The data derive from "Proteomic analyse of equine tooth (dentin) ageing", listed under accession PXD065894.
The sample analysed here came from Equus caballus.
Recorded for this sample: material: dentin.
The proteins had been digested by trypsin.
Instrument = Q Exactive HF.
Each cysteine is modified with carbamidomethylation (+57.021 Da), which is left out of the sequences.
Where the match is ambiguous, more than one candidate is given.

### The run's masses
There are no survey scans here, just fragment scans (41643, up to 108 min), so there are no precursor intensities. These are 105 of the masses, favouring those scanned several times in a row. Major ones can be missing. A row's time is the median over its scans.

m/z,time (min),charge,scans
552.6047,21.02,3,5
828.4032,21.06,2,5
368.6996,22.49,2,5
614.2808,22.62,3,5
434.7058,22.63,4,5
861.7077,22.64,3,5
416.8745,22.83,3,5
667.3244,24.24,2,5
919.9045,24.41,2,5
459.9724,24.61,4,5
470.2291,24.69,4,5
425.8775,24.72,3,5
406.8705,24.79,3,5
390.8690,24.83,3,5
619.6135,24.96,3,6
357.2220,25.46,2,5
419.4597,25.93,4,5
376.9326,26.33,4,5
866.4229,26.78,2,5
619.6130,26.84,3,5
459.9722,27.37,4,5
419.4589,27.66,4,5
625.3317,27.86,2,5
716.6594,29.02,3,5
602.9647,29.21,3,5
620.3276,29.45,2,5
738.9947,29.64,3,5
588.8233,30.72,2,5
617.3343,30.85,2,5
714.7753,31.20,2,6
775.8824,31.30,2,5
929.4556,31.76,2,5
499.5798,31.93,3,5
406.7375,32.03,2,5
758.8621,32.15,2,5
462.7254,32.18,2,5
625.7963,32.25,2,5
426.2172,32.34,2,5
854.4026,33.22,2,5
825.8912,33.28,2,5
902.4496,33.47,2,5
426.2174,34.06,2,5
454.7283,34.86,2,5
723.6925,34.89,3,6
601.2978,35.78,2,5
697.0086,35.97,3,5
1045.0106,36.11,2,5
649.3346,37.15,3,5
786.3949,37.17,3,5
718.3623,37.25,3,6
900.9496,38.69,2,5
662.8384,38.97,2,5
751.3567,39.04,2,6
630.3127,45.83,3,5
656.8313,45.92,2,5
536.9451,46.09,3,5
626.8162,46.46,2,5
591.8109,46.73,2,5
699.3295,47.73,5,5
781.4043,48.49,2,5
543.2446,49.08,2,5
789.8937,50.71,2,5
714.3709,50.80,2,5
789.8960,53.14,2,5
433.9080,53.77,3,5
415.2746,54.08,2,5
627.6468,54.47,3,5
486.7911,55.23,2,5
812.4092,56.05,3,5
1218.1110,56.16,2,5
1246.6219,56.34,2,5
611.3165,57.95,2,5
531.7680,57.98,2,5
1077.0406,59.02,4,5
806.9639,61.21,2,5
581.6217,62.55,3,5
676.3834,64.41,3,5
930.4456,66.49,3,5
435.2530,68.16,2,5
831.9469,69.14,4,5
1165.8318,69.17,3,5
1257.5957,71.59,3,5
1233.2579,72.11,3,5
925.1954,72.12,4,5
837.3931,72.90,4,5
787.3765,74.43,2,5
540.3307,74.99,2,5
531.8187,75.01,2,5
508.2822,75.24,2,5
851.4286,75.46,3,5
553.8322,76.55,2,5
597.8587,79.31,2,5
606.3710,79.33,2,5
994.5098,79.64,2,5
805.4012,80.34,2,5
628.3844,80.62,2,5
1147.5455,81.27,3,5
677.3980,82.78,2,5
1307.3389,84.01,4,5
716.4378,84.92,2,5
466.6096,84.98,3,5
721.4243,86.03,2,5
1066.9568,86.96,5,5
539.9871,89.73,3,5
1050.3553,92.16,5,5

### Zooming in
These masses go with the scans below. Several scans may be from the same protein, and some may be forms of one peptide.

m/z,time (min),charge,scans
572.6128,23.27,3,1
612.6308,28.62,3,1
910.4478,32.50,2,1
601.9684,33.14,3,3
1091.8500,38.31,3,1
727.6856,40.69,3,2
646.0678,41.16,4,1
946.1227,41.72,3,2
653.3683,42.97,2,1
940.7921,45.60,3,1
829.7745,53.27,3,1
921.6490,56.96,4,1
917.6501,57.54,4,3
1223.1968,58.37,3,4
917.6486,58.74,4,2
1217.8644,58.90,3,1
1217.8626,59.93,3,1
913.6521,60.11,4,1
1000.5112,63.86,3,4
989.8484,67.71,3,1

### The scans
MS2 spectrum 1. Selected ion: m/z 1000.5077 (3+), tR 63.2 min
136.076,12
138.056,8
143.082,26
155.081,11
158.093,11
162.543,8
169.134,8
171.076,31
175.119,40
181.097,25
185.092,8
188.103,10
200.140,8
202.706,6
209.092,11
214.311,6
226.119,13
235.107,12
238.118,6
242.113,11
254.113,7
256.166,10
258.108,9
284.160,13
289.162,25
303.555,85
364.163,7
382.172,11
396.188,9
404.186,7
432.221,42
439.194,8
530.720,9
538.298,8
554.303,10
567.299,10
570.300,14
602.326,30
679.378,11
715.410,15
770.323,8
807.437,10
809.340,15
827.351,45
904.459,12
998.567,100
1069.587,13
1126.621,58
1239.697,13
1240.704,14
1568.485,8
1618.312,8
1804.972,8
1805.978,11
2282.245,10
Fragment annotation: 143.082 int. P[Oxidation]G-CO | 155.081 b2 | 158.093 y1-NH3 | 171.076 int. P[Oxidation]G | 175.119 y1 | 185.092 int. PS | 226.119 int. PQ | 242.113 b3 | 258.108 int. P[Oxidation]GS | 284.160 int. P[Oxidation]GI | 396.188 int. P[Oxidation]GPQ | 432.221 y4 | 602.326 y6 | 715.410 y7 | 770.323 b9 | 809.340 b10-H2O | 827.351 b10 | 998.567 y10 | 1069.587 y11 | 1126.621 y12 | 1239.697 y13 | 1240.704 y13 iso1 | 1804.972 y19 | 1805.978 y19 iso1
Assignment: GPSGEP[Oxidation]GTAGPP[Oxidation]GTP[Oxidation]GPQGLLGAP[Oxidation]GILGLP[Oxidation]GSR (long shot)

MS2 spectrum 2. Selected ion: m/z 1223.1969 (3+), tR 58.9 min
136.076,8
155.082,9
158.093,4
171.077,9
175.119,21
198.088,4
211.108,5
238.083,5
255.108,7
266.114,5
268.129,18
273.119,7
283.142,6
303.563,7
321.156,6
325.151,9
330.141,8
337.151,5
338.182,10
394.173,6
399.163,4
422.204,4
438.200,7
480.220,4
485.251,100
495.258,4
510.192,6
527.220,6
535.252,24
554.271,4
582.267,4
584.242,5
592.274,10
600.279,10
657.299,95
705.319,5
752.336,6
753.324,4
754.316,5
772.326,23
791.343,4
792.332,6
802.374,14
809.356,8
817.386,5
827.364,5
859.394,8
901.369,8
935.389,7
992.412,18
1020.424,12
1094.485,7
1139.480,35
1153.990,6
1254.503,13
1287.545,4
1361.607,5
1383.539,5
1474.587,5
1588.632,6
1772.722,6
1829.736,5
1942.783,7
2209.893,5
Fragment annotation: 136.076 immonium Y | 155.082 int. GP | 158.093 y1-NH3 | 171.077 int. P[Oxidation]G | 175.119 y1 | 211.108 int. PP[Oxidation] | 255.108 b3-H2O | 268.129 int. GPP[Oxidation] | 273.119 b3 | 283.142 int. QGP | 321.156 y2-NH3 | 325.151 int. GPP[Oxidation]G | 330.141 b4 | 338.182 y2 | 399.163 b5-H2O | 438.200 int. P[Oxidation]GPP[Oxidation]G | 485.251 y3 | 527.220 b6-H2O | 535.252 int. PP[Oxidation]GPP[Oxidation]G | 582.267 y4-H2O | 584.242 b7-H2O | 600.279 y4 | 657.299 y5 | 752.336 b9-H2O | 754.316 y6-H2O | 772.326 y6 | 809.356 b10-H2O | 827.364 b10 | 935.389 y7 | 992.412 y8 | 1020.424 y19²⁺ | 1094.485 b13 | 1139.480 y9 | 1153.990 y22²⁺ | 1254.503 y10 | 1287.545 y25²⁺ | 1361.607 b16 | 1474.587 y12 | 1588.632 y14 | 1772.722 y16 | 1829.736 y17 | 1942.783 y18 | 2209.893 y21
Assignment: GSQGSQGPAGPP[Oxidation]GPP[Oxidation]GPP[Oxidation]GPP[Oxidation]GPSGGGYDFGYDGDFYR (likely)

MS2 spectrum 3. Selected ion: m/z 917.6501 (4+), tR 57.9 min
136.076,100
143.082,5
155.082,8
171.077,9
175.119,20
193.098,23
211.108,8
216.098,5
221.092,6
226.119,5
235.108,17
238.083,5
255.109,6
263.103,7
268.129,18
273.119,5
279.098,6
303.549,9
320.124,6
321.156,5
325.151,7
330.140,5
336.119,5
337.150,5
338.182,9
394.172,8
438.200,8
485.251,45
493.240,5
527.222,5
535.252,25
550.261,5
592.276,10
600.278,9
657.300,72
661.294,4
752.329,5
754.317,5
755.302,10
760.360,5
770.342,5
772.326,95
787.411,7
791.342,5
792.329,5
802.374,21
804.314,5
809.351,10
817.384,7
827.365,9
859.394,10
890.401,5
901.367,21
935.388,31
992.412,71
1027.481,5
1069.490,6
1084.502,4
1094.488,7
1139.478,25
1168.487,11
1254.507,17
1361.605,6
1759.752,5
Fragment annotation: 136.076 immonium Y | 143.082 int. P[Oxidation]G-CO | 155.082 int. GP | 171.077 int. P[Oxidation]G | 175.119 y1 | 193.098 int. GY-CO | 211.108 int. PP[Oxidation] | 216.098 int. SQ | 221.092 int. GY | 226.119 int. GPA | 235.108 int. DF-CO | 255.109 b3-H2O | 263.103 int. DF | 268.129 int. GPP[Oxidation] | 273.119 b3 | 279.098 int. YD | 320.124 int. DFG | 321.156 y2-NH3 | 325.151 int. GPP[Oxidation]G | 330.140 b4 | 336.119 int. GYD | 338.182 y2 | 438.200 int. P[Oxidation]GP[Oxidation]PG | 485.251 y3 | 493.240 int. PAGPP[Oxidation]G | 527.222 b6-H2O | 535.252 int. PP[Oxidation]GP[Oxidation]PG | 600.278 y4 | 657.300 y5 | 752.329 b9-H2O | 754.317 y6-H2O | 755.302 y6-NH3 | 770.342 b9 | 772.326 y6 | 809.351 b10-H2O | 827.365 b10 | 935.388 y7 | 992.412 y8 | 1094.488 b13 | 1139.478 y9 | 1254.507 y10 | 1361.605 b16
Assignment: GSQGSQGPAGPP[Oxidation]GP[Oxidation]PGPP[Oxidation]GPP[Oxidation]GPSGGGYDFGYDGDFYR (long shot); else GSQGSQGPAGPP[Oxidation]GPP[Oxidation]GP[Oxidation]P[Oxidation]GPPGPSGGGYDFGYDGDFYR (long shot)
Localization is not certain.

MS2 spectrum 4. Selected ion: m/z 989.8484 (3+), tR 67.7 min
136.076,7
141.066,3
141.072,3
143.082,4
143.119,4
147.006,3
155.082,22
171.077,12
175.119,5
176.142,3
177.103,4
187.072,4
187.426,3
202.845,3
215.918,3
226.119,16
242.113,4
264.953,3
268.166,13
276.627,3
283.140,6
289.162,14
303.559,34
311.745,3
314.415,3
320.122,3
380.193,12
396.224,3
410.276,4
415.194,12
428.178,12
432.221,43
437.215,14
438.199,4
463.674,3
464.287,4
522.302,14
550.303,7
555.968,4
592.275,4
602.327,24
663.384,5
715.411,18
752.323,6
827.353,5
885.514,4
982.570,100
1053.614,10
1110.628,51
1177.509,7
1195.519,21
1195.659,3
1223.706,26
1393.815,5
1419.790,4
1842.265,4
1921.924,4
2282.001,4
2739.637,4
Fragment annotation: 143.082 int. P[Oxidation]G-CO | 155.082 b2 | 171.077 int. P[Oxidation]G | 175.119 y1 | 187.072 int. GE | 226.119 int. PQ | 242.113 b3 | 268.166 int. PGI | 283.140 int. GPQ | 380.193 int. PGPQ | 396.224 int. PQGL | 415.194 y4-NH3 | 428.178 b5 | 432.221 y4 | 437.215 int. PGPQG | 550.303 int. PGPQGL | 602.327 y6 | 715.411 y7 | 752.323 b9-H2O | 827.353 b10 | 885.514 y9 | 982.570 y10 | 1053.614 y11 | 1110.628 y12 | 1177.509 b14-H2O | 1195.519 b14 | 1223.706 y13 | 1393.815 y15
Assignment: GPSGEP[Oxidation]GTAGPP[Oxidation]GTPGPQGLLGAPGILGLP[Oxidation]GSR (long shot)

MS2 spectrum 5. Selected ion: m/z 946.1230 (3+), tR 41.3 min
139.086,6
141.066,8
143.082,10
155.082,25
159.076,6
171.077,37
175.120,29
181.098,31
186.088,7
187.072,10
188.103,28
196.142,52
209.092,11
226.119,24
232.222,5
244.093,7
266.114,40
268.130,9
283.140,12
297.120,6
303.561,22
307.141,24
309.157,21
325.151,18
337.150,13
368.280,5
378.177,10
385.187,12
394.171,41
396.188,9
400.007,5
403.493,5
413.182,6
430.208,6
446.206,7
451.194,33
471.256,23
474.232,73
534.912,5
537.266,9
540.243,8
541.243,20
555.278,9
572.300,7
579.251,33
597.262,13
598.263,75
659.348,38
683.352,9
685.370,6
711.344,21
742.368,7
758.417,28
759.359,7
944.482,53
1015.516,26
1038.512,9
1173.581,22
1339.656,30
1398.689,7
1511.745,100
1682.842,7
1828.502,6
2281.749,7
Fragment annotation: 143.082 int. GP[Oxidation]-CO | 155.082 int. GP | 159.076 a2 | 171.077 int. GP[Oxidation] | 175.120 y1 | 181.098 y3²⁺ | 186.088 int. QG | 187.072 b2 | 226.119 int. GPA | 268.130 int. P[Oxidation]GP | 283.140 int. QGP | 297.120 b3-H2O | 396.188 int. P[Oxidation]GPAG | 446.206 int. P[Oxidation]GFQ | 451.194 b5-H2O | 474.232 y4 | 540.243 b6 | 579.251 b7-H2O | 597.262 b7 | 659.348 y6 | 758.417 y7 | 944.482 y9 | 1015.516 y10 | 1173.581 y12 | 1398.689 y15 | 1511.745 y16
Assignment: GEQGPAGP[Oxidation]P[Oxidation]GFQGLP[Oxidation]GPAGTAGEVGKP[Oxidation]GER (long shot)

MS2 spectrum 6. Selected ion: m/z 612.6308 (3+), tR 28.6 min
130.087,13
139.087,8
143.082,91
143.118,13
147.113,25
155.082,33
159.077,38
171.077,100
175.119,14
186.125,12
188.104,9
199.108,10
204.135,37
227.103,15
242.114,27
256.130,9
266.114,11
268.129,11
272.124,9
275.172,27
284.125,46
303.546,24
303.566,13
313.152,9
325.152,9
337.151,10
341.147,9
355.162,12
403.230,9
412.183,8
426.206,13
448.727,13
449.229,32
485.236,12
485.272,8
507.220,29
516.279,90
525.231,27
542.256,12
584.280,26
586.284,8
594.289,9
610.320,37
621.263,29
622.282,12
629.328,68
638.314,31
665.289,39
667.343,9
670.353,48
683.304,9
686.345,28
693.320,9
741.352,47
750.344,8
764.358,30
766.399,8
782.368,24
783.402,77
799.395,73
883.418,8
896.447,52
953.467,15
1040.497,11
Fragment annotation: 130.087 y1-NH3 | 147.113 y1 | 159.077 b2 | 186.125 y2-H2O | 204.135 y2 | 242.114 int. SGP | 256.130 b3 | 268.129 int. GPP[Oxidation] | 275.172 y3 | 284.125 int. P[Oxidation]GP[Oxidation] | 313.152 int. P[Oxidation]GAA | 325.152 int. GPP[Oxidation]G | 341.147 int. GP[Oxidation]P[Oxidation]G | 355.162 int. SGPP[Oxidation] | 403.230 y5 | 426.206 b5 | 448.727 y10²⁺ | 516.279 y6 | 525.231 int. PP[Oxidation]GP[Oxidation]SG | 629.328 y7 | 665.289 b8-H2O | 683.304 b8 | 686.345 y8 | 782.368 y9-NH3 | 799.395 y9 | 883.418 b10 | 896.447 y10 | 953.467 y11 | 1040.497 y12
Assignment: TGPP[Oxidation]GP[Oxidation]SGISGPP[Oxidation]GP[Oxidation]P[Oxidation]GAAGK (toss-up); else TGP[Oxidation]P[Oxidation]GPSGISGPP[Oxidation]GP[Oxidation]P[Oxidation]GAAGK (long shot)
Localization is not certain.

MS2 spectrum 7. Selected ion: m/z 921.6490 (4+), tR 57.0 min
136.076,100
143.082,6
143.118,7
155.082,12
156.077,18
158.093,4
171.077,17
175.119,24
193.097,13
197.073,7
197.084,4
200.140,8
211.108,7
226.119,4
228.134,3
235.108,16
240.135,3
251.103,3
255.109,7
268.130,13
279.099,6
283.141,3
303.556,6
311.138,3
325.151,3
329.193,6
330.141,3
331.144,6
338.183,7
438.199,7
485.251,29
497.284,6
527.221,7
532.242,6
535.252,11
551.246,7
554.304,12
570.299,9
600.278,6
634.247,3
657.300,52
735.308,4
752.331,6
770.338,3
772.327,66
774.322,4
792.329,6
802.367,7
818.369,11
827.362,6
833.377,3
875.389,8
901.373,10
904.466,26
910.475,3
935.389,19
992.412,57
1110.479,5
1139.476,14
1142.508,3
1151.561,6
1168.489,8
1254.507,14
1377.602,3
Fragment annotation: 136.076 immonium Y | 143.082 int. GP[Oxidation]-CO | 155.082 int. GP | 158.093 y1-NH3 | 171.077 int. GP[Oxidation] | 175.119 y1 | 211.108 int. P[Oxidation]P | 226.119 int. GPA | 251.103 int. YD-CO | 255.109 b3-H2O | 268.130 int. GP[Oxidation]P | 279.099 int. YD | 283.141 int. QGP | 311.138 int. FY | 325.151 int. GP[Oxidation]PG | 330.141 b4 | 338.183 y2 | 438.199 int. P[Oxidation]GP[Oxidation]PG | 485.251 y3 | 527.221 b6-H2O | 535.252 int. PGP[Oxidation]P[Oxidation]GP | 551.246 int. P[Oxidation]P[Oxidation]GP[Oxidation]PG | 600.278 y4 | 657.300 y5 | 752.331 b9-H2O | 770.338 b9 | 772.327 y6 | 827.362 b10 | 935.389 y7 | 992.412 y8 | 1110.479 b13 | 1139.476 y9 | 1254.507 y10 | 1377.602 b16
Assignment: GSQGSQGPAGP[Oxidation]P[Oxidation]GP[Oxidation]PGP[Oxidation]P[Oxidation]GPPGPSGGGYDFGYDGDFYR (long shot); else GSQGSQGPAGP[Oxidation]P[Oxidation]GPP[Oxidation]GP[Oxidation]PGP[Oxidation]PGPSGGGYDFGYDGDFYR (long shot); else GSQGSQGPAGP[Oxidation]P[Oxidation]GP[Oxidation]PGPP[Oxidation]GP[Oxidation]PGPSGGGYDFGYDGDFYR (long shot); else GSQGSQGPAGP[Oxidation]P[Oxidation]GP[Oxidation]PGPPGP[Oxidation]P[Oxidation]GPSGGGYDFGYDGDFYR (long shot)
Localization is not certain.

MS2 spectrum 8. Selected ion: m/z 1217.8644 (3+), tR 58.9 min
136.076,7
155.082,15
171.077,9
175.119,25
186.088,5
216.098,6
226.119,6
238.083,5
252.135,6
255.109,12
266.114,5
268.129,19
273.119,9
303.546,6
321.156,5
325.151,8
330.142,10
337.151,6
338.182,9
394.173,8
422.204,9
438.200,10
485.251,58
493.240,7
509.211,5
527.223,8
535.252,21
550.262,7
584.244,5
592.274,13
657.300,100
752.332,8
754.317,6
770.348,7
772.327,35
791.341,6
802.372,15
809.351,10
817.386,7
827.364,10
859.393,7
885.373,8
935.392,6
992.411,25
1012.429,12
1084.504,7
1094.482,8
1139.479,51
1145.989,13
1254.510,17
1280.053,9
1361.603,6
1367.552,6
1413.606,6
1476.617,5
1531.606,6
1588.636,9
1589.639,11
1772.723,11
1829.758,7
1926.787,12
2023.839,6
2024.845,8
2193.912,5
Fragment annotation: 136.076 immonium Y | 155.082 int. GP | 171.077 int. P[Oxidation]G | 175.119 y1 | 186.088 int. QG | 216.098 int. SQ | 226.119 int. GPA | 252.135 int. GPP | 255.109 b3-H2O | 268.129 int. GPP[Oxidation] | 273.119 b3 | 321.156 y2-NH3 | 325.151 int. GPP[Oxidation]G | 330.142 b4 | 338.182 y2 | 422.204 int. P[Oxidation]GPPG | 438.200 int. P[Oxidation]GPP[Oxidation]G | 485.251 y3 | 493.240 int. PAGPP[Oxidation]G | 527.223 b6-H2O | 535.252 int. PP[Oxidation]GPP[Oxidation]G | 584.244 b7-H2O | 657.300 y5 | 752.332 b9-H2O | 754.317 y6-H2O | 770.348 b9 | 772.327 y6 | 809.351 b10-H2O | 827.364 b10 | 935.392 y7 | 992.411 y8 | 1012.429 y19²⁺ | 1094.482 b13 | 1139.479 y9 | 1145.989 y22²⁺ | 1254.510 y10 | 1361.603 b16 | 1531.606 y13 | 1588.636 y14 | 1589.639 y14 iso1 | 1772.723 y16 | 1926.787 y18 | 2023.839 y19 | 2024.845 y19 iso1 | 2193.912 y21
Assignment: GSQGSQGPAGPP[Oxidation]GPP[Oxidation]GPP[Oxidation]GPPGPSGGGYDFGYDGDFYR (toss-up)

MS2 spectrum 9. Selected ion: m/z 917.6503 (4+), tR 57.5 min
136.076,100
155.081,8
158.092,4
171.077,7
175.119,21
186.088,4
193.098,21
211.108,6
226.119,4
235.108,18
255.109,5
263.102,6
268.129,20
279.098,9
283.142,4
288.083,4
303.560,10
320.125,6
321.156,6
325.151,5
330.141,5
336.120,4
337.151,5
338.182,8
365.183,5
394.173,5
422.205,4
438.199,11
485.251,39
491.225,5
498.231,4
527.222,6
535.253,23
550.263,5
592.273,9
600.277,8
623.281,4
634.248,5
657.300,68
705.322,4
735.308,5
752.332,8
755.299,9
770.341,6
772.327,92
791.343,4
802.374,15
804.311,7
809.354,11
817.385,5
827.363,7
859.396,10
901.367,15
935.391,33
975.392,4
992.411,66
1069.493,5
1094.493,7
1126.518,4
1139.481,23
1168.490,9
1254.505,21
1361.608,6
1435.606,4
Fragment annotation: 136.076 immonium Y | 155.081 int. GP | 158.092 y1-NH3 | 171.077 int. P[Oxidation]G | 175.119 y1 | 186.088 int. QG | 211.108 int. PP[Oxidation] | 226.119 int. GPA | 235.108 int. DF-CO | 255.109 b3-H2O | 263.102 int. DF | 268.129 int. GPP[Oxidation] | 279.098 int. YD | 283.142 int. QGP | 288.083 int. DGD | 320.125 int. DFG | 321.156 y2-NH3 | 325.151 int. GPP[Oxidation]G | 330.141 b4 | 336.120 int. GYD | 338.182 y2 | 365.183 int. PP[Oxidation]GP | 438.199 int. P[Oxidation]GPP[Oxidation]G | 485.251 y3 | 527.222 b6-H2O | 535.253 int. PP[Oxidation]GPP[Oxidation]G | 600.277 y4 | 657.300 y5 | 752.332 b9-H2O | 755.299 y6-NH3 | 770.341 b9 | 772.327 y6 | 809.354 b10-H2O | 827.363 b10 | 935.391 y7 | 975.392 y8-NH3 | 992.411 y8 | 1094.493 b13 | 1139.481 y9 | 1254.505 y10 | 1361.608 b16
Assignment: GSQGSQGPAGPP[Oxidation]GPP[Oxidation]GPP[Oxidation]GPP[Oxidation]GPSGGGYDFGYDGDFYR (long shot)

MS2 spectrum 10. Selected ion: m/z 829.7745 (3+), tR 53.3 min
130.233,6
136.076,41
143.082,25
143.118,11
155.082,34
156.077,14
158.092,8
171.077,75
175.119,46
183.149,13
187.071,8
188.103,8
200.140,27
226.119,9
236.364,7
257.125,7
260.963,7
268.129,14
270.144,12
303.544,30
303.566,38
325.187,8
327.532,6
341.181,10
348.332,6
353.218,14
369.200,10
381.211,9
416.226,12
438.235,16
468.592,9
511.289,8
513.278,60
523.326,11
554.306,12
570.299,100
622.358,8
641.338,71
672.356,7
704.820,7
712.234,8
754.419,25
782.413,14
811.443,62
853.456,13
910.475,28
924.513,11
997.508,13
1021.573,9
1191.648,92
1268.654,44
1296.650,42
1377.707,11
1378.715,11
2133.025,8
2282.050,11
Fragment annotation: 143.082 int. P[Oxidation]G-CO | 155.082 int. GP | 158.092 y1-NH3 | 171.077 int. P[Oxidation]G | 175.119 y1 | 187.071 b2 | 226.119 int. AGP | 268.129 int. P[Oxidation]GP | 270.144 int. P[Oxidation]GV | 325.187 int. GPLG | 341.181 int. GLP[Oxidation]G | 369.200 y8-NH3²⁺ | 381.211 int. P[Oxidation]GPL | 416.226 y4 | 438.235 int. P[Oxidation]GPLG | 511.289 y11²⁺ | 513.278 b5 | 570.299 y6 | 641.338 y7 | 754.419 y8 | 782.413 b8 | 811.443 y9 | 853.456 b9 | 910.475 b10 | 924.513 y10 | 997.508 b11 | 1021.573 y11 | 1191.648 y13 | 1268.654 a14 | 1296.650 b14 | 1377.707 y15 | 1378.715 y15 iso1
Assignment: GERGLP[Oxidation]GVAGSLGEP[Oxidation]GPLGIAGPP[Oxidation]GAR (likely)

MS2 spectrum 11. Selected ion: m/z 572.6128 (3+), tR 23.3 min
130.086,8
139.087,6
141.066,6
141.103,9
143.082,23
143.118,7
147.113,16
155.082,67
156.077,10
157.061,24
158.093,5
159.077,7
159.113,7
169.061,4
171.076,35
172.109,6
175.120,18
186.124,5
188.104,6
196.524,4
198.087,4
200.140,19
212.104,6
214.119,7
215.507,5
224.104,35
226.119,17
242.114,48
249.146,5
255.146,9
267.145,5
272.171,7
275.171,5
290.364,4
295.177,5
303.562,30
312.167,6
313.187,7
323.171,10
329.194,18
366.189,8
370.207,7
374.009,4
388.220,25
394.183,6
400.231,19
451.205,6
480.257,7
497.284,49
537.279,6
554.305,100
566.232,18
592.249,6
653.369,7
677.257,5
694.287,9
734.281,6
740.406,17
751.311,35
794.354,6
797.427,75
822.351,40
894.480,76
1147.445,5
Fragment annotation: 155.082 int. PG | 158.093 y1-NH3 | 175.120 y1 | 224.104 int. PGS-H2O | 226.119 int. GAP | 242.114 int. PGS | 249.146 y5²⁺ | 255.146 y2-NH3 | 272.171 y2 | 312.167 y3-NH3 | 323.171 int. PAGP | 329.194 y3 | 366.189 a4 | 394.183 b4 | 400.231 y4 | 451.205 b5 | 480.257 y5-NH3 | 497.284 y5 | 537.279 y6-NH3 | 554.305 y6 | 566.232 b6 | 653.369 y7 | 694.287 b7 | 734.281 b8-NH3 | 740.406 y8 | 751.311 b8 | 794.354 a9 | 797.427 y9 | 822.351 b9 | 894.480 y10
Assignment: AGQHGDQGAPGSVGPAGPR (near certain)

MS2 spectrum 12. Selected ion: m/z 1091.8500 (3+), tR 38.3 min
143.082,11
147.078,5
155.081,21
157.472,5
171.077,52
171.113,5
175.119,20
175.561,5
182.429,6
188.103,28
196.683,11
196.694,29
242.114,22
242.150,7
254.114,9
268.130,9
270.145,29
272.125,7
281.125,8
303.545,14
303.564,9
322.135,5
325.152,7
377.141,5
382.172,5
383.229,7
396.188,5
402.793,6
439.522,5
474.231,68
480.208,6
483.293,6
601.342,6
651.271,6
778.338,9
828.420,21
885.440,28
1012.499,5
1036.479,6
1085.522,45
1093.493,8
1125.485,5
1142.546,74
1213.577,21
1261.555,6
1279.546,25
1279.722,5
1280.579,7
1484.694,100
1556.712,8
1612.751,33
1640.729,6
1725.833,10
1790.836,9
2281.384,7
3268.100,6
Fragment annotation: none
Assignment: none found

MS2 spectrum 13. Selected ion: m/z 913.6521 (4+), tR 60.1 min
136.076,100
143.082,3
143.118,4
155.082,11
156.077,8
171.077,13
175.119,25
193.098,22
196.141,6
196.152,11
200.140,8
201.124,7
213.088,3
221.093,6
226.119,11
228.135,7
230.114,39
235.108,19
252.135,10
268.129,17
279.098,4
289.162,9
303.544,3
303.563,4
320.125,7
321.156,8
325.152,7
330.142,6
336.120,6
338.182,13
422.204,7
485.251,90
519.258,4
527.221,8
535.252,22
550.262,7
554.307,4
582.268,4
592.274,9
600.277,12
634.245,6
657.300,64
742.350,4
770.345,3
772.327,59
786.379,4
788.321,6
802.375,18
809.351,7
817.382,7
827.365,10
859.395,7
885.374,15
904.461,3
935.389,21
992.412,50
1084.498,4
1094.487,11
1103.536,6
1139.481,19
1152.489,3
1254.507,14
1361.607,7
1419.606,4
Fragment annotation: 136.076 immonium Y | 143.082 int. P[Oxidation]G-CO | 155.082 int. GP | 171.077 int. P[Oxidation]G | 175.119 y1 | 193.098 int. GY-CO | 221.093 int. GY | 226.119 int. GPA | 252.135 int. GPP | 268.129 int. GPP[Oxidation] | 279.098 int. YD | 320.125 int. DFG | 321.156 y2-NH3 | 325.152 int. GPP[Oxidation]G | 330.142 b4 | 336.120 int. GYD | 338.182 y2 | 422.204 int. P[Oxidation]GPPG | 485.251 y3 | 519.258 int. PP[Oxidation]GPPG | 527.221 b6-H2O | 535.252 int. PP[Oxidation]GPP[Oxidation]G | 582.268 y4-H2O | 600.277 y4 | 657.300 y5 | 742.350 a9 | 770.345 b9 | 772.327 y6 | 809.351 b10-H2O | 827.365 b10 | 935.389 y7 | 992.412 y8 | 1094.487 b13 | 1139.481 y9 | 1254.507 y10 | 1361.607 b16
Assignment: GSQGSQGPAGPP[Oxidation]GPP[Oxidation]GPP[Oxidation]GPPGPSGGGYDFGYDGDFYR (long shot); else GSQGSQGPAGPP[Oxidation]GPP[Oxidation]GPPGPP[Oxidation]GPSGGGYDFGYDGDFYR (long shot)
Localization is not certain.

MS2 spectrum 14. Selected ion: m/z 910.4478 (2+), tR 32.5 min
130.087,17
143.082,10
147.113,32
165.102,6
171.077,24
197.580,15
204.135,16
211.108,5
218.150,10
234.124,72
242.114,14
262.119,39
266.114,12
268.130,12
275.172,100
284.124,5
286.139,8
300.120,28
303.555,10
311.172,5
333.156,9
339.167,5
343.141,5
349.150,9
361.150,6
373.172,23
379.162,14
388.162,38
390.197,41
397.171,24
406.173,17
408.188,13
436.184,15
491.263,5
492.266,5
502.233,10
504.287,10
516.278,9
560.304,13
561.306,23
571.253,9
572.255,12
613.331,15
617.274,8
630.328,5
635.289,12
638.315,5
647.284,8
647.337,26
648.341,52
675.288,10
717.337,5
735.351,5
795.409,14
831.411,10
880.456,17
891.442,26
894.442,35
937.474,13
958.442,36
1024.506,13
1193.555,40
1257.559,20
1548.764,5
Fragment annotation: 130.087 y1-NH3 | 147.113 y1 | 204.135 y2 | 242.114 int. SGP | 268.130 int. GPP[Oxidation] | 275.172 y3 | 284.124 int. P[Oxidation]GP[Oxidation] | 339.167 int. PP[Oxidation]GA | 408.188 b5-H2O | 516.278 y6 | 613.331 y7 | 831.411 y19²⁺ | 880.456 y10 | 937.474 y11 | 1024.506 y12
Assignment: TGPP[Oxidation]GP[Oxidation]SGISGPP[Oxidation]GPP[Oxidation]GAAGK (long shot); else TGP[Oxidation]PGP[Oxidation]SGISGPP[Oxidation]GPP[Oxidation]GAAGK (long shot); else TGP[Oxidation]P[Oxidation]GPSGISGPP[Oxidation]GPP[Oxidation]GAAGK (long shot)
Localization is not certain.

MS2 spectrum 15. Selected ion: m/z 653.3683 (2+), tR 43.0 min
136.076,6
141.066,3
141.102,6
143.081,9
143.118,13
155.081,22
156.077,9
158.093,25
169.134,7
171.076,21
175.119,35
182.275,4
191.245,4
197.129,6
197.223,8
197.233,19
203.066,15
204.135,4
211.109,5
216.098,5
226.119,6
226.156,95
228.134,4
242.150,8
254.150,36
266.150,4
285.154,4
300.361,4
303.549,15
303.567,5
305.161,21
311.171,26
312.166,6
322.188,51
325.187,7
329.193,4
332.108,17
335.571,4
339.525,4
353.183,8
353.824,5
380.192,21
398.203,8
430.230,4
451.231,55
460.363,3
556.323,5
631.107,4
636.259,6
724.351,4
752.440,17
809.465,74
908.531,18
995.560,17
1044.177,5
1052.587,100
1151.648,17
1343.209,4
Fragment annotation: 155.081 b2 | 158.093 y1-NH3 | 169.134 int. PV-CO | 175.119 y1 | 197.129 int. PV | 226.156 a3 | 228.134 int. VGA | 254.150 b3 | 285.154 int. GAVG | 311.171 b4 | 312.166 y3-NH3 | 325.187 int. PVGA | 329.193 y3 | 380.192 b5-H2O | 398.203 b5 | 556.323 y6 | 752.440 y8 | 809.465 y9 | 908.531 y10 | 995.560 y11 | 1052.587 y12 | 1151.648 y13
Assignment: GPVGSVGPVGAVGPR (near certain)

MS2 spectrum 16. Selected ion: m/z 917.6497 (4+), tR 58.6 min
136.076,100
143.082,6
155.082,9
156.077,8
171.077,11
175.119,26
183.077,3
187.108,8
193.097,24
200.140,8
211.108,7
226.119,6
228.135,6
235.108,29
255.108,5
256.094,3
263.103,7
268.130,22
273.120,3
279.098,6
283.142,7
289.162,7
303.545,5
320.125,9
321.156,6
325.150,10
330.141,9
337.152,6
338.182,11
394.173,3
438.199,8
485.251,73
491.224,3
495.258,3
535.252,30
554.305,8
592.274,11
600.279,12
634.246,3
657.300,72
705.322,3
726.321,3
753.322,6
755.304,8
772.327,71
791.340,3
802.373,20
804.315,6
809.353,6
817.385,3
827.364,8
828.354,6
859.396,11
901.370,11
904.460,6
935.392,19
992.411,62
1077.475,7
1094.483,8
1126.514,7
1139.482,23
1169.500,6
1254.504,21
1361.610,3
Fragment annotation: 136.076 immonium Y | 143.082 int. P[Oxidation]G-CO | 155.082 int. GP | 171.077 int. P[Oxidation]G | 175.119 y1 | 211.108 int. PP[Oxidation] | 226.119 int. GPA | 235.108 int. DF-CO | 255.108 b3-H2O | 256.094 b3-NH3 | 263.103 int. DF | 268.130 int. GPP[Oxidation] | 273.120 b3 | 279.098 int. YD | 283.142 int. QGP | 320.125 int. DFG | 321.156 y2-NH3 | 325.150 int. GPP[Oxidation]G | 330.141 b4 | 338.182 y2 | 438.199 int. P[Oxidation]GP[Oxidation]PG | 485.251 y3 | 535.252 int. PP[Oxidation]GP[Oxidation]PG | 600.279 y4 | 657.300 y5 | 753.322 b9-NH3 | 755.304 y6-NH3 | 772.327 y6 | 809.353 b10-H2O | 827.364 b10 | 935.392 y7 | 992.411 y8 | 1094.483 b13 | 1139.482 y9 | 1254.504 y10 | 1361.610 b16
Assignment: GSQGSQGPAGPP[Oxidation]GP[Oxidation]PGPP[Oxidation]GPP[Oxidation]GPSGGGYDFGYDGDFYR (long shot); else GSQGSQGPAGPP[Oxidation]GPP[Oxidation]GPP[Oxidation]GP[Oxidation]PGPSGGGYDFGYDGDFYR (long shot)
Localization is not certain.

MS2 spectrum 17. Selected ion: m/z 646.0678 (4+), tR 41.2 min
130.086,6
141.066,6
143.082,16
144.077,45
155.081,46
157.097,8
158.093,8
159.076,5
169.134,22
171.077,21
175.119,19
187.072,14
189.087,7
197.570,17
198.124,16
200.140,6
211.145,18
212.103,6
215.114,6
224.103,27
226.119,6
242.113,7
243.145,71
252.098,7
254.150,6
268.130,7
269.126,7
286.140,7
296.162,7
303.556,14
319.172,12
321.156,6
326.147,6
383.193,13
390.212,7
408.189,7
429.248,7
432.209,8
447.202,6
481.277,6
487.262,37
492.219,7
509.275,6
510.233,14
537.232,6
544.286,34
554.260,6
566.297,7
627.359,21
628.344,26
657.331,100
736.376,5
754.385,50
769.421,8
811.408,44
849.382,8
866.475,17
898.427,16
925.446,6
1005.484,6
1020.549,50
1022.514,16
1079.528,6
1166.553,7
Fragment annotation: 158.093 y1-NH3 | 159.076 a2 | 175.119 y1 | 187.072 b2 | 224.103 int. GPS-H2O | 226.119 int. AGP | 242.113 int. GPS | 254.150 int. GPV | 268.130 int. GPP[Oxidation] | 269.126 int. NGP | 319.172 y3 | 326.147 int. GPNG | 390.212 y4 | 487.262 y5 | 509.275 int. PVGPTG | 510.233 int. PSGPNG | 537.232 b6-NH3 | 544.286 y6 | 554.260 b6 | 657.331 y7 | 736.376 y8-H2O | 754.385 y8 | 811.408 y9 | 849.382 b10-NH3 | 925.446 y10 | 1005.484 y11-NH3 | 1022.514 y11 | 1079.528 y12 | 1166.553 y13
Assignment: GENGPVGPTGPVGAAGPSGPNGPP[Oxidation]GPAGSR (toss-up)

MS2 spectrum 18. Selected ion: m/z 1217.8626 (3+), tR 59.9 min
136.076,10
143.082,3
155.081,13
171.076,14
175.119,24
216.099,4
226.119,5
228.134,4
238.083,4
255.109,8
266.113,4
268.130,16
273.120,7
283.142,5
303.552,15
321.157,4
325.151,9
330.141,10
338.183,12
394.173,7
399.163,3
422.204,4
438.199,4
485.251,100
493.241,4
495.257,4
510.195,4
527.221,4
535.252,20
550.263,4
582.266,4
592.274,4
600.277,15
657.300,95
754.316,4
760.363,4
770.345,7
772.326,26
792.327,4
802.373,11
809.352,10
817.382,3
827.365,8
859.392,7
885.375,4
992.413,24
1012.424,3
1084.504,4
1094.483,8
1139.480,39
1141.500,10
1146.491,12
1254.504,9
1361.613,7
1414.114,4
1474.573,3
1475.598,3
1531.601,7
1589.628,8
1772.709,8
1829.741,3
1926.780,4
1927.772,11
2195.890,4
Fragment annotation: 136.076 immonium Y | 143.082 int. P[Oxidation]G-CO | 155.081 int. GP | 171.076 int. P[Oxidation]G | 175.119 y1 | 216.099 int. SQ | 226.119 int. GPA | 255.109 b3-H2O | 268.130 int. GPP[Oxidation] | 273.120 b3 | 283.142 int. QGP | 321.157 y2-NH3 | 325.151 int. GPP[Oxidation]G | 330.141 b4 | 338.183 y2 | 399.163 b5-H2O | 422.204 int. P[Oxidation]GPPG | 438.199 int. P[Oxidation]GPP[Oxidation]G | 485.251 y3 | 493.241 int. PAGPP[Oxidation]G | 527.221 b6-H2O | 535.252 int. PP[Oxidation]GPP[Oxidation]G | 582.266 y4-H2O | 600.277 y4 | 657.300 y5 | 754.316 y6-H2O | 770.345 b9 | 772.326 y6 | 809.352 b10-H2O | 827.365 b10 | 992.413 y8 | 1012.424 y19²⁺ | 1094.483 b13 | 1139.480 y9 | 1254.504 y10 | 1361.613 b16 | 1531.601 y13 | 1772.709 y16 | 1829.741 y17 | 1926.780 y18
Assignment: GSQGSQGPAGPP[Oxidation]GPP[Oxidation]GPP[Oxidation]GPPGPSGGGYDFGYDGDFYR (toss-up)

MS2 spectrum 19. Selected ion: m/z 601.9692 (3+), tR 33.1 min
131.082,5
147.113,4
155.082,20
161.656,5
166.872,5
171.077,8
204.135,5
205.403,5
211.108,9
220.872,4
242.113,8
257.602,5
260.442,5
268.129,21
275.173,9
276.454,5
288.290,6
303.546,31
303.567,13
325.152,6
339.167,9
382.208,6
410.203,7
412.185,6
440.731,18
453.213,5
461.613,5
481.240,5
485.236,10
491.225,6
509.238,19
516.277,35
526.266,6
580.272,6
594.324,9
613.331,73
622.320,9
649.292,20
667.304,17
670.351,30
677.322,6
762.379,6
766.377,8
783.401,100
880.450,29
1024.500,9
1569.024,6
Fragment annotation: 131.082 a2 | 147.113 y1 | 155.082 int. GP | 171.077 int. P[Oxidation]G | 204.135 y2 | 211.108 int. PP[Oxidation] | 242.113 int. GPS | 268.129 int. GPP[Oxidation] | 275.173 y3 | 325.152 int. GPP[Oxidation]G | 339.167 int. PP[Oxidation]GA | 410.203 int. PP[Oxidation]GAA | 412.185 int. P[Oxidation]GPSG | 440.731 y10²⁺ | 509.238 int. PP[Oxidation]GPSG | 516.277 y6 | 613.331 y7 | 649.292 b8-H2O | 667.304 b8 | 670.351 y8 | 762.379 b9-H2O | 766.377 y9-NH3 | 783.401 y9 | 880.450 y10 | 1024.500 y12
Assignment: TGPP[Oxidation]GPSGISGPP[Oxidation]GPP[Oxidation]GAAGK (toss-up); else TGPPGP[Oxidation]SGISGPP[Oxidation]GPP[Oxidation]GAAGK (long shot)
Localization is not certain.

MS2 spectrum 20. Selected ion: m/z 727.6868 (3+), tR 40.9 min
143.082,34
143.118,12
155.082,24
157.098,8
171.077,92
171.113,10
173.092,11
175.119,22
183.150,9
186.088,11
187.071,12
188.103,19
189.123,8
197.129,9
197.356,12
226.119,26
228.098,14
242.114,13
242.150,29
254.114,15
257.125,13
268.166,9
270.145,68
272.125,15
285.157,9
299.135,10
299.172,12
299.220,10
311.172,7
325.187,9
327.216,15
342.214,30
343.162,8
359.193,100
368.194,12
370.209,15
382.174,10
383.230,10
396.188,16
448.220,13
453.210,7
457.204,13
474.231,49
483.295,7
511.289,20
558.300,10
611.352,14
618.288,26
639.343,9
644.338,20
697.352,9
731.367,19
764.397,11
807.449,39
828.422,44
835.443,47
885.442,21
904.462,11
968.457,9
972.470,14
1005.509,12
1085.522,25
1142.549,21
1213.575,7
Fragment annotation: 175.119 y1 | 187.071 b2 | 242.114 int. GAP[Oxidation] | 242.150 int. LGA | 270.145 int. P[Oxidation]GV | 272.125 a3 | 285.157 y5-H2O²⁺ | 299.135 int. GAP[Oxidation]G | 343.162 int. AP[Oxidation]GT | 383.230 int. P[Oxidation]GVL | 457.204 y4-NH3 | 474.231 y4 | 511.289 int. P[Oxidation]GVLGA | 644.338 y6 | 697.352 b8 | 731.367 y7 | 828.422 y8 | 885.442 y9 | 972.470 y10 | 1085.522 y11 | 1142.549 y12 | 1213.575 y13
Assignment: GEP[Oxidation]GVLGAP[Oxidation]GTAGP[Oxidation]SGPSGLP[Oxidation]GER (likely)

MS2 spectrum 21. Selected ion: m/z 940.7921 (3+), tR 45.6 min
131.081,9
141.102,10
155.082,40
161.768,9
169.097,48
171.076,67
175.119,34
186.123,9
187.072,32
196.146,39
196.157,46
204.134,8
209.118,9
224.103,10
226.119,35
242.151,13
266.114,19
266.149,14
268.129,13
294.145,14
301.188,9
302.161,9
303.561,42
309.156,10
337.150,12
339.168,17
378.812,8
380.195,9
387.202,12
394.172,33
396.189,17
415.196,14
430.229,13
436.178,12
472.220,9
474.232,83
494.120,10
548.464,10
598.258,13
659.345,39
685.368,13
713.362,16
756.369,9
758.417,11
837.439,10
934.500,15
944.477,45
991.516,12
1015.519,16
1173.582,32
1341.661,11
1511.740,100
Fragment annotation: 175.119 y1 | 187.072 b2 | 226.119 int. GPA | 268.129 int. GPP[Oxidation] | 339.168 int. AGPP[Oxidation] | 396.189 int. P[Oxidation]GPAG | 415.196 int. PP[Oxidation]GF | 474.232 y4 | 659.345 y6 | 756.369 y16²⁺ | 758.417 y7 | 944.477 y9 | 1015.519 y10 | 1173.582 y12 | 1341.661 y14 | 1511.740 y16
Assignment: GEQGPAGPP[Oxidation]GFQGLP[Oxidation]GPAGTAGEVGKP[Oxidation]GER (long shot)

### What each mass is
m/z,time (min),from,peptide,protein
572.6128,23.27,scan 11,AGQHGDQGAPGSVGPAGPR,COL1A2
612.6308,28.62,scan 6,TGPP[Oxidation]GP[Oxidation]SGISGPP[Oxidation]GP[Oxidation]P[Oxidation]GAAGK (only a guess),"COL1A2, if the peptide is right"
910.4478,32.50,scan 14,TGPP[Oxidation]GP[Oxidation]SGISGPP[Oxidation]GPP[Oxidation]GAAGK (only a guess),"COL1A2, if the peptide is right"
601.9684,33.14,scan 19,TGPP[Oxidation]GPSGISGPP[Oxidation]GPP[Oxidation]GAAGK (only a guess),"COL1A2, if the peptide is right"
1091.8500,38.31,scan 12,no label,-
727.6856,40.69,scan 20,GEP[Oxidation]GVLGAP[Oxidation]GTAGP[Oxidation]SGPSGLP[Oxidation]GER (uncertain),"COL1A2, if the peptide is right"
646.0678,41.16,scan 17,GENGPVGPTGPVGAAGPSGPNGPP[Oxidation]GPAGSR (only a guess),"COL1A2, if the peptide is right"
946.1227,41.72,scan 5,GEQGPAGP[Oxidation]P[Oxidation]GFQGLP[Oxidation]GPAGTAGEVGKP[Oxidation]GER (only a guess),"COL1A2, if the peptide is right"
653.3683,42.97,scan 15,GPVGSVGPVGAVGPR,COL1A2
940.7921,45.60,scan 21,GEQGPAGPP[Oxidation]GFQGLP[Oxidation]GPAGTAGEVGKP[Oxidation]GER (only a guess),"COL1A2, if the peptide is right"
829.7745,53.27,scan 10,GERGLP[Oxidation]GVAGSLGEP[Oxidation]GPLGIAGPP[Oxidation]GAR (uncertain),"COL1A2, if the peptide is right"
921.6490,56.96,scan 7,GSQGSQGPAGP[Oxidation]P[Oxidation]GP[Oxidation]PGP[Oxidation]P[Oxidation]GPPGPSGGGYDFGYDGDFYR (only a guess),"COL1A2, if the peptide is right"
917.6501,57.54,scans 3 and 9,GSQGSQGPAGPP[Oxidation]GPP[Oxidation]GPP[Oxidation]GPP[Oxidation]GPSGGGYDFGYDGDFYR (only a guess),"COL1A2, if the peptide is right"
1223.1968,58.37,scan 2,GSQGSQGPAGPP[Oxidation]GPP[Oxidation]GPP[Oxidation]GPP[Oxidation]GPSGGGYDFGYDGDFYR (uncertain),"COL1A2, if the peptide is right"
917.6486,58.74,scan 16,GSQGSQGPAGPP[Oxidation]GP[Oxidation]PGPP[Oxidation]GPP[Oxidation]GPSGGGYDFGYDGDFYR (only a guess),"COL1A2, if the peptide is right"
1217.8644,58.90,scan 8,GSQGSQGPAGPP[Oxidation]GPP[Oxidation]GPP[Oxidation]GPPGPSGGGYDFGYDGDFYR (uncertain),"COL1A2, if the peptide is right"
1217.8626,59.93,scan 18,GSQGSQGPAGPP[Oxidation]GPP[Oxidation]GPP[Oxidation]GPPGPSGGGYDFGYDGDFYR (uncertain),"COL1A2, if the peptide is right"
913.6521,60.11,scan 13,GSQGSQGPAGPP[Oxidation]GPP[Oxidation]GPP[Oxidation]GPPGPSGGGYDFGYDGDFYR (only a guess),"COL1A2, if the peptide is right"
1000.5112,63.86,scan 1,GPSGEP[Oxidation]GTAGPP[Oxidation]GTP[Oxidation]GPQGLLGAP[Oxidation]GILGLP[Oxidation]GSR (only a guess),"COL1A2, if the peptide is right"
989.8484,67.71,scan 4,GPSGEP[Oxidation]GTAGPP[Oxidation]GTPGPQGLLGAPGILGLP[Oxidation]GSR (only a guess),"COL1A2, if the peptide is right"

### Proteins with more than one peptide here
- Scans 11 and 15: 2 peptides of Collagen type I alpha 2 chain (COL1A2, F6RTI8). These scans cover residues 980-994 and 1033-1051 of its 1364 residues. Scans 1, 2, 3, 4, 5, 6, 7, 8, 9, 10, 13, 14, 16, 17, 18, 19, 20 and 21 may belong here too.